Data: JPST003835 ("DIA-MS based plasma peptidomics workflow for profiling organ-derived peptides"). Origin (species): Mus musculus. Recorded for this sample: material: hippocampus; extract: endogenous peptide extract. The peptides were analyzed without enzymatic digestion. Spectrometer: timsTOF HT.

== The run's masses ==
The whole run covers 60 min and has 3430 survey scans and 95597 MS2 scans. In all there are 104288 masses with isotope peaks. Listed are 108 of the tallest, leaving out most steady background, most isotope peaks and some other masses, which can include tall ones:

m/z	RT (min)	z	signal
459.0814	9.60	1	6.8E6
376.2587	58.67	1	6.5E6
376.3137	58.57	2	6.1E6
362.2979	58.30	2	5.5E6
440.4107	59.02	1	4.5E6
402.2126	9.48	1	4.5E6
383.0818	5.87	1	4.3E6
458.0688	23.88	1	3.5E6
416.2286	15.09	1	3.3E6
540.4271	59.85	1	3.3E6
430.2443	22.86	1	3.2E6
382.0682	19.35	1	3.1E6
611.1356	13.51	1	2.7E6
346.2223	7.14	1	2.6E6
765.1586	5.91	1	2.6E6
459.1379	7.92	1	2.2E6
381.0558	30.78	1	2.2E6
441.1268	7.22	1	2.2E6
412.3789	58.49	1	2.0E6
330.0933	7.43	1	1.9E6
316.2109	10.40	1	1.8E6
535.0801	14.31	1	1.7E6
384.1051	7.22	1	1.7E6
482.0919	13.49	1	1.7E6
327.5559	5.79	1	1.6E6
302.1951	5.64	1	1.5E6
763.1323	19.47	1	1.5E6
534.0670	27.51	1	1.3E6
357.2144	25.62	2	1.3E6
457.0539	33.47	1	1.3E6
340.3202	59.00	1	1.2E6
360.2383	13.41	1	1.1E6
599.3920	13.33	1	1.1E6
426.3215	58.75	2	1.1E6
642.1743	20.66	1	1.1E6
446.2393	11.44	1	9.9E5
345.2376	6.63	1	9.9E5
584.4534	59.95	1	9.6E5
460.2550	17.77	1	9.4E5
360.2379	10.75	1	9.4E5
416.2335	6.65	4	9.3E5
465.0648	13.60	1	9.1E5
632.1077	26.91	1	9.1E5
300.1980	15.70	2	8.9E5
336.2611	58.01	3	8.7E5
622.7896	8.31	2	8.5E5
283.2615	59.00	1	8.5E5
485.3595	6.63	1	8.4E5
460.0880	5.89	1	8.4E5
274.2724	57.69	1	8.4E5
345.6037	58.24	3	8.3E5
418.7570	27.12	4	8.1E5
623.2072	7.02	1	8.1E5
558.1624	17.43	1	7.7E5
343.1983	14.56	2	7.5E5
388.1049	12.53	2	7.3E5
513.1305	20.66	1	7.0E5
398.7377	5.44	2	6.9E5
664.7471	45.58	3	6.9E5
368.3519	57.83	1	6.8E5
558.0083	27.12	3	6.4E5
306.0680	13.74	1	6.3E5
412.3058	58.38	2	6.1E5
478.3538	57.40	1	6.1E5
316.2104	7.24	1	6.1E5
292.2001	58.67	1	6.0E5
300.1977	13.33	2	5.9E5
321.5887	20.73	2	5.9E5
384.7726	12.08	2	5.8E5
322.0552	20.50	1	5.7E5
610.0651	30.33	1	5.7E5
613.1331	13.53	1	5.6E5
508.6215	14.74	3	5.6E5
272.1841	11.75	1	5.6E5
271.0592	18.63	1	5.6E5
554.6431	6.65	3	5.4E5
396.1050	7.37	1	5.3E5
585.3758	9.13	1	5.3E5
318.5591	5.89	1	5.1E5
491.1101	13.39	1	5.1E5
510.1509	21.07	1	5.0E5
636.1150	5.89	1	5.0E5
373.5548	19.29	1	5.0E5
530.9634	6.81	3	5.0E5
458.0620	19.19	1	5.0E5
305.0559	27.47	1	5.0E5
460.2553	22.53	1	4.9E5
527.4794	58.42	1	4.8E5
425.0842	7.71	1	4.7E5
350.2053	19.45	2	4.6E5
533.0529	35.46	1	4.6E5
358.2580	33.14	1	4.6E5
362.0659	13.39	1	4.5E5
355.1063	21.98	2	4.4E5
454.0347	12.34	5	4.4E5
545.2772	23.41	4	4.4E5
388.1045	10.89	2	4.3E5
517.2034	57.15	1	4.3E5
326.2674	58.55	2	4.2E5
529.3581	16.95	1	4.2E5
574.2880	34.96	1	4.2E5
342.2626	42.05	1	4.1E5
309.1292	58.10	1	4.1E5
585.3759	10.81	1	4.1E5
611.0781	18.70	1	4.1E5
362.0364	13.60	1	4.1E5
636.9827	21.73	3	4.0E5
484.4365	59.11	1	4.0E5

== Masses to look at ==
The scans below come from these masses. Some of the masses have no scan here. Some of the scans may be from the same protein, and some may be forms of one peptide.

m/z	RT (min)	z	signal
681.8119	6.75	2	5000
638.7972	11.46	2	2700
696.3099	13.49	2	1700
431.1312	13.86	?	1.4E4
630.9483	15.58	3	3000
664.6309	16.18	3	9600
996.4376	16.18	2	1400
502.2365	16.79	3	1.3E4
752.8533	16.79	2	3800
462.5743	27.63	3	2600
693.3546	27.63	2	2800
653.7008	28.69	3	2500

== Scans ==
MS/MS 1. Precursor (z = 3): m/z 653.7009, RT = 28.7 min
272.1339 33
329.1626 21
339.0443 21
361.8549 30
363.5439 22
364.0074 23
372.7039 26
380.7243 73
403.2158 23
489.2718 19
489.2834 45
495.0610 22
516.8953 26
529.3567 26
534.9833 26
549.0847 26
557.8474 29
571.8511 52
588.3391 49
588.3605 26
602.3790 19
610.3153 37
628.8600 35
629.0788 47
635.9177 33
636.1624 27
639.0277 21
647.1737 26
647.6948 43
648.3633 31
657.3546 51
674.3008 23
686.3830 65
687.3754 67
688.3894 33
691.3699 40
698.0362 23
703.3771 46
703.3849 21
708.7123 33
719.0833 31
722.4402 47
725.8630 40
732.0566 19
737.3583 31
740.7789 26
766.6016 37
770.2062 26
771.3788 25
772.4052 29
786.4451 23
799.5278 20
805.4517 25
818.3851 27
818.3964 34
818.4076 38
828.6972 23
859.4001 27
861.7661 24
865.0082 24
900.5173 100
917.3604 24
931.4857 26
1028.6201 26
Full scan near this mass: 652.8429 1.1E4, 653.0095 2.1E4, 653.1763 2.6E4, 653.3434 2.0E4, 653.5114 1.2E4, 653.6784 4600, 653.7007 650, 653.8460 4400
Best match: TETVRSILKIDDVVNTR
Match confidence: fairly confident
Other contenders: n/a
Matched peaks:
- 489.2834: y4
- 588.3391: y5
- 703.3771: y6
- 818.3964: y7
- 931.4857: y8
- 865.0082: y15 2+
- 900.5173: b8
- 1028.6201: b9
- 628.8600: b11 2+
- 686.3830: b12 2+
- 329.1626: b6-NH3 2+
- 647.6948: precursor-H2O 3+

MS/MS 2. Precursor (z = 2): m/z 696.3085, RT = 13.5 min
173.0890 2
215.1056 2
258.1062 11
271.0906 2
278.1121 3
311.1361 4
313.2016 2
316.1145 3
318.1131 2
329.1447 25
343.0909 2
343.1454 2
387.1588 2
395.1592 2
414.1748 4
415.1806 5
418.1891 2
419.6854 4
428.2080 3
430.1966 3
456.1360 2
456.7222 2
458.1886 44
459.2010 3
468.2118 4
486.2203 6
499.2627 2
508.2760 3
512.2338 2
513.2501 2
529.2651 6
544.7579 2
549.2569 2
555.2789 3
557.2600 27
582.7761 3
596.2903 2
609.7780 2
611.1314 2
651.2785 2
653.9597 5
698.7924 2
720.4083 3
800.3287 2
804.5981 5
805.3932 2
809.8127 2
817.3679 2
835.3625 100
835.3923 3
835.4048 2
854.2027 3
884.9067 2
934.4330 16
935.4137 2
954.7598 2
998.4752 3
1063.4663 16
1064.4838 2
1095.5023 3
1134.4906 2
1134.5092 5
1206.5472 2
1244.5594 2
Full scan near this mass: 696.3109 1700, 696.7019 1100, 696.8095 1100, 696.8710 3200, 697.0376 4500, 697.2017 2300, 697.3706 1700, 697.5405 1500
Best match: DAAAEVPSRDTME
Match confidence: confident
Other contenders: n/a
Matched peaks:
- 651.2785: y5
- 835.3625: y7
- 418.1891: y7 2+
- 934.4330: y8
- 1063.4663: y9
- 1134.5092: y10
- 258.1062: b3
- 329.1447: b4
- 458.1886: b5
- 557.2600: b6
- 1244.5594: b12
- 459.2010: y8-NH3 2+
- 311.1361: b4-H2O
- 1095.5023: b11-H2O
- 430.1966: a5
- 529.2651: a6

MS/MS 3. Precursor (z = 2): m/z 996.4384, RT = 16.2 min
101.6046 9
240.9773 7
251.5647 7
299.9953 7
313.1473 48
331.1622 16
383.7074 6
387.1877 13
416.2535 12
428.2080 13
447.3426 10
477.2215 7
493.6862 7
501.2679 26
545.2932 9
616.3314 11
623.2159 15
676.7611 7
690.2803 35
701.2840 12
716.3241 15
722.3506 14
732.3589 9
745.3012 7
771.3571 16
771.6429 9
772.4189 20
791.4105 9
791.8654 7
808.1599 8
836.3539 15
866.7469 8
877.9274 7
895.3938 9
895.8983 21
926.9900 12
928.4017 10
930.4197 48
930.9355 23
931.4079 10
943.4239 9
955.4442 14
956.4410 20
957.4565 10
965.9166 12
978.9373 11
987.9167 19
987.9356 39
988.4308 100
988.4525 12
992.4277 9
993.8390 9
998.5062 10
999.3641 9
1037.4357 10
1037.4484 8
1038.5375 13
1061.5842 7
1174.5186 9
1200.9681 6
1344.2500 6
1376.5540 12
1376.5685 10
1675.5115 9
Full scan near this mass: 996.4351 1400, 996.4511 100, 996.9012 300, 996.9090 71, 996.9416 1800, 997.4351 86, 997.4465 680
Best match: TTQLTADSHPSYHTDGFN
Match confidence: fairly confident
Other contenders: n/a
Matched peaks:
- 690.2803: y6
- 1037.4357: y9
- 1376.5540: y12
- 895.3938: y16 2+
- 331.1622: b3
- 545.2932: b5
- 616.3314: b6
- 955.4442: b9
- 930.4197: b17 2+
- 987.9356: precursor-NH3 2+

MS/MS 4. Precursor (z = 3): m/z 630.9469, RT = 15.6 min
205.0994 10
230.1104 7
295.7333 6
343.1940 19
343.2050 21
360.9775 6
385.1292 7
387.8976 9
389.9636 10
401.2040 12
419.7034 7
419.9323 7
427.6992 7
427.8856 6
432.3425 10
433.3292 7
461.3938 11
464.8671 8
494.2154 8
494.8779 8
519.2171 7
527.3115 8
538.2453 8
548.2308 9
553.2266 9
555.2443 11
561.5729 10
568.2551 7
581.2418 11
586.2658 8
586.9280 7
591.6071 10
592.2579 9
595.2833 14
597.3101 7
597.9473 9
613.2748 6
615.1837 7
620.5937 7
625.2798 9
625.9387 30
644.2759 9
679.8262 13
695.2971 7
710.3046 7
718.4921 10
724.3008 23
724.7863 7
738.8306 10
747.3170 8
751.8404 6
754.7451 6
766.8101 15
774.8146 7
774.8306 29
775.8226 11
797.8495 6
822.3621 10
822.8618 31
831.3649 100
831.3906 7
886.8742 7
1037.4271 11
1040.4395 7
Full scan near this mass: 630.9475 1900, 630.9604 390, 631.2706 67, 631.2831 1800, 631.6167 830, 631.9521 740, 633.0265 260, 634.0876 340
Best match: TQLTADSHPSYHTDGFN
Match confidence: fairly confident
Other contenders: n/a
Matched peaks:
- 553.2266: y5
- 1037.4271: y9
- 519.2171: y9 2+
- 724.3008: y13 2+
- 774.8146: y14 2+
- 831.3649: y15 2+
- 230.1104: b2
- 343.1940: b3
- 427.6992: b8 2+
- 822.3621: y15-H2O 2+
- 822.8618: y15-NH3 2+
- 886.8742: y16-NH3 2+
- 613.2748: b6-NH3
- 592.2579: b11-H2O 2+
- 797.8495: b15-NH3 2+
- 625.2798: precursor-NH3 3+
- 401.2040: internal LTAD

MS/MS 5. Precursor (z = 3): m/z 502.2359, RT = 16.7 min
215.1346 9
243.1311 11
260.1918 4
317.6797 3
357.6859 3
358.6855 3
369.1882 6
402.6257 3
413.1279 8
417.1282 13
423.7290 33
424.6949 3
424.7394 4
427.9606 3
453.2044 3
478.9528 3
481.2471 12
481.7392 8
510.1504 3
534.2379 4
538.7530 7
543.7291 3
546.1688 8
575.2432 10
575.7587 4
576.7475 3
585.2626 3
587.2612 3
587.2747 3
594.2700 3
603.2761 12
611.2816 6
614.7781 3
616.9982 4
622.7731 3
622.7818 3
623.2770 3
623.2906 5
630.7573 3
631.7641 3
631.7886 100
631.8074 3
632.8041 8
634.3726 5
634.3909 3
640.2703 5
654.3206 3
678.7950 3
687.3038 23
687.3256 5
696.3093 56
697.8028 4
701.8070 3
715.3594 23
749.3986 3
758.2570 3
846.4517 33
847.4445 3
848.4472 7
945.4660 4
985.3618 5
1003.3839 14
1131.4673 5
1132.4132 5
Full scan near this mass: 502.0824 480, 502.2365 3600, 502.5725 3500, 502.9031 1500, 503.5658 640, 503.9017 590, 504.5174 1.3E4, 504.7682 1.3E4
Best match: LEGEDDPDRSMKL
Match confidence: confident
Other contenders: n/a
Matched peaks:
- 634.3726: y5
- 749.3986: y6
- 846.4517: y7
- 423.7290: y7 2+
- 481.2471: y8 2+
- 538.7530: y9 2+
- 603.2761: y10 2+
- 631.7886: y11 2+
- 696.3093: y12 2+
- 243.1311: b2
- 687.3038: b12 2+
- 594.2700: y10-H2O 2+
- 622.7818: y11-H2O 2+
- 623.2770: y11-NH3 2+
- 678.7950: b12-NH3 2+
- 369.1882: internal PDR
- 417.1282: internal GEDD
- 587.2612: internal PDRSM
- 715.3594: internal PDRSMK

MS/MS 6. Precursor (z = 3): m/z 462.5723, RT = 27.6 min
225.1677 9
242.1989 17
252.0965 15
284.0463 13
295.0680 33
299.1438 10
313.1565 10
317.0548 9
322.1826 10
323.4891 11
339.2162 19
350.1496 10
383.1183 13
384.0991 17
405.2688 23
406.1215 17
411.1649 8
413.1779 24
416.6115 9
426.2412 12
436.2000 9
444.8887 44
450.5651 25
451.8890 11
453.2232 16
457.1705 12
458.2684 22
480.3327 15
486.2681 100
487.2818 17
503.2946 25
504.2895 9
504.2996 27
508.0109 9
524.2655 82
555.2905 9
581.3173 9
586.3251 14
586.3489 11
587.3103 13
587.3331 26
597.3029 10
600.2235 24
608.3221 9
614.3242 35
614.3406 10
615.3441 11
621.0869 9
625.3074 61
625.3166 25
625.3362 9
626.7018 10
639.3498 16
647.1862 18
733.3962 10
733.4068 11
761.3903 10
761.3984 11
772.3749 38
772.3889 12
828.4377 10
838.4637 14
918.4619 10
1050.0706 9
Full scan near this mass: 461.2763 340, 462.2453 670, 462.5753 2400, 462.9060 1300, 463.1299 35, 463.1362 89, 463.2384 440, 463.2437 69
Best match: RISEQFTAMFR
Match confidence: fairly confident
Other contenders: n/a
Matched peaks:
- 322.1826: y2
- 453.2232: y3
- 524.2655: y4
- 625.3166: y5
- 313.1565: y5 2+
- 772.3749: y6
- 486.2681: b4
- 614.3242: b5
- 761.3903: b6
- 436.2000: y3-NH3
- 339.2162: b3-H2O
- 597.3029: b5-NH3
- 242.1989: a2
- 458.2684: a4
- 586.3251: a5
- 733.3962: a6
- 350.1496: internal AMF

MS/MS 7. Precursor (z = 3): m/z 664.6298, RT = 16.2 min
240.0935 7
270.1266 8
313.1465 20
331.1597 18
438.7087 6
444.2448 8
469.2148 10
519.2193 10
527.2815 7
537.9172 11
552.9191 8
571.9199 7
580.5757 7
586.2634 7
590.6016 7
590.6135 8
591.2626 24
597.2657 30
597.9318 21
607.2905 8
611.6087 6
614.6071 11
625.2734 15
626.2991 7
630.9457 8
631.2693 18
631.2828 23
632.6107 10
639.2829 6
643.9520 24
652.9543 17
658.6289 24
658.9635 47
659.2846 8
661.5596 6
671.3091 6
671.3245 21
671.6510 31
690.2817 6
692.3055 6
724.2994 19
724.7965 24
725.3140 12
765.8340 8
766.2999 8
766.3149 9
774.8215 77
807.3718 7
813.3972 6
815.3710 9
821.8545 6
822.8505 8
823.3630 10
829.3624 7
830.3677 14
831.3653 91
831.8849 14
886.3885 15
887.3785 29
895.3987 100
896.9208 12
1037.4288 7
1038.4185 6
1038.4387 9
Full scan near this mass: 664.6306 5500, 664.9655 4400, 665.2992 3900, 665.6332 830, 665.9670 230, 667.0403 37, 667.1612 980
The same neutral mass as scan 3, in a different charge state and at about the same time. Recurring here: scan 3's b3, y6, y9 and y16 2+.
Best match: TTQLTADSHPSYHTDGFN
Match confidence: fairly confident
Other contenders: n/a
Matched peaks:
- 690.2817: y6
- 1037.4288: y9
- 519.2193: y9 2+
- 631.2693: y11 2+
- 724.2994: y13 2+
- 774.8215: y14 2+
- 831.3653: y15 2+
- 895.3987: y16 2+
- 597.2657: y16 3+
- 630.9457: y17 3+
- 331.1597: b3
- 444.2448: b4
- 766.3149: y14-NH3 2+
- 822.8505: y15-NH3 2+
- 886.3885: y16-H2O 2+
- 313.1465: b3-H2O
- 527.2815: b5-H2O
- 469.2148: b9-H2O 2+
- 658.6289: precursor-H2O 3+
- 658.9635: precursor-NH3 3+
- 586.2634: internal PSYHT
- 724.7965: y13 2+ iso1
- 1038.4387: y9 iso1

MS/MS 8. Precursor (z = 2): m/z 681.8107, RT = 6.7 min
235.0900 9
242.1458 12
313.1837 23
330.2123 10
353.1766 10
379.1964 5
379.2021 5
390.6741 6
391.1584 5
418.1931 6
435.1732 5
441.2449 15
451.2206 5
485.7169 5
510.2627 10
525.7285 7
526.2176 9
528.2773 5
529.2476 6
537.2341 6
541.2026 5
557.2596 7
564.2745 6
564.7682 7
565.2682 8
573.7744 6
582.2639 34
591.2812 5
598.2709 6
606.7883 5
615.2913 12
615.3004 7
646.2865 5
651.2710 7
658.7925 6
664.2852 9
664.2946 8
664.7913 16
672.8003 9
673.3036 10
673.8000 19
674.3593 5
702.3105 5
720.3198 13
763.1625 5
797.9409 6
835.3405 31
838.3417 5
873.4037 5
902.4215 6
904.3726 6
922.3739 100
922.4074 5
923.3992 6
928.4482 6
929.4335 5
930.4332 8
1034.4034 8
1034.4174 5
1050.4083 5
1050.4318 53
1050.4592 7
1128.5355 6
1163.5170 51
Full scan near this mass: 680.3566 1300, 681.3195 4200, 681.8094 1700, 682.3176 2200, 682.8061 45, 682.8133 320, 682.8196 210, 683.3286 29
Best match: AQLQSDEREATD
Match confidence: confident
Other contenders: n/a
Matched peaks:
- 235.0900: y2
- 435.1732: y4
- 591.2812: y5
- 720.3198: y6
- 835.3405: y7
- 922.3739: y8
- 1050.4318: y9
- 525.7285: y9 2+
- 1163.5170: y10
- 582.2639: y10 2+
- 646.2865: y11 2+
- 313.1837: b3
- 441.2449: b4
- 528.2773: b5
- 928.4482: b8
- 529.2476: b9 2+
- 1128.5355: b10
- 564.7682: b10 2+
- 615.2913: b11 2+
- 702.3105: y6-H2O
- 904.3726: y8-H2O
- 510.2627: b5-H2O
- 672.8003: precursor-H2O 2+
- 673.3036: precursor-NH3 2+
- 565.2682: b10 2+ iso1

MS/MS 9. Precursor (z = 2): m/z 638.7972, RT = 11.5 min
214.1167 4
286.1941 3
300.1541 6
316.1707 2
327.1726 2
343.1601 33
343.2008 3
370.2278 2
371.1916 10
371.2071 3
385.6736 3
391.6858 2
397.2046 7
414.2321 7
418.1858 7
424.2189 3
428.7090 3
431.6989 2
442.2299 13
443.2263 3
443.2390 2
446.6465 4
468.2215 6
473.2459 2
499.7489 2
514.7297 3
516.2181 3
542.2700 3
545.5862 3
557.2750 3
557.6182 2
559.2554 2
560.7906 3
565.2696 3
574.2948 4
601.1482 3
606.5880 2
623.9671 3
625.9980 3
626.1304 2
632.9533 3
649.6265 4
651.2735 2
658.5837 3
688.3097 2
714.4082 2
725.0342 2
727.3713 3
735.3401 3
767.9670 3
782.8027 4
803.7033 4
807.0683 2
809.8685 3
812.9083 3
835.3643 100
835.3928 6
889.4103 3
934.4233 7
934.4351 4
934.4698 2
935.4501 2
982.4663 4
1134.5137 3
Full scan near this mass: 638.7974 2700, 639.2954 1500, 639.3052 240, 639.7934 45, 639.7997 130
Relative to scan 2, this peptide measures about 115.02 Da lighter. Shared peaks include scan 2's y5, y7, y7 2+, y8 and y10. Moved by the same mass: that scan's b4 to 214.1167 (b3 here), b5 to 343.1601 (b4 here), b6 to 442.2299 (b5 here).
Best match: AAAEVPSRDTME
Match confidence: confident
Other contenders: n/a
Matched peaks:
- 651.2735: y5
- 835.3643: y7
- 418.1858: y7 2+
- 934.4351: y8
- 1134.5137: y10
- 214.1167: b3
- 343.1601: b4
- 442.2299: b5
- 499.7489: b10 2+
- 565.2696: b11 2+
- 559.2554: y10-NH3 2+
- 424.2189: b5-H2O
- 414.2321: a5
- 300.1541: internal AEV
- 371.1916: internal AAEV
- 688.3097: internal PSRDTM

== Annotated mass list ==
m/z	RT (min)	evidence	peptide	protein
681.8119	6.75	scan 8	AQLQSDEREATD	Dnajc5
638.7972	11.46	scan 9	AAAEVPSRDTME	Chga
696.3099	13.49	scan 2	DAAAEVPSRDTME	Chga
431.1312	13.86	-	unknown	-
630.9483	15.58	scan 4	TQLTADSHPSYHTDGFN	Dnajc5
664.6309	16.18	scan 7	TTQLTADSHPSYHTDGFN	Dnajc5
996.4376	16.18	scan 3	TTQLTADSHPSYHTDGFN	Dnajc5
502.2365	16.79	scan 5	LEGEDDPDRSMKL	Chga
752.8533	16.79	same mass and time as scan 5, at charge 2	LEGEDDPDRSMKL	Chga
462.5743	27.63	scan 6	RISEQFTAMFR	-
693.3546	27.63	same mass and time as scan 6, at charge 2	RISEQFTAMFR	-
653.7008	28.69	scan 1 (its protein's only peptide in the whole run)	TETVRSILKIDDVVNTR	Cct4 (rests on one peptide)

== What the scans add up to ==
- Scans 2, 5 and 9: 3 peptides of Chromogranin-A (Chga, P26339). These scans cover residues 139-151 and 374-386 of its 463 residues.
- Scans 3, 4, 7 and 8: 3 peptides of DnaJ homolog subfamily C member 5 (Dnajc5, P60904). These scans cover residues 157-168 and 181-198 of its 198 residues.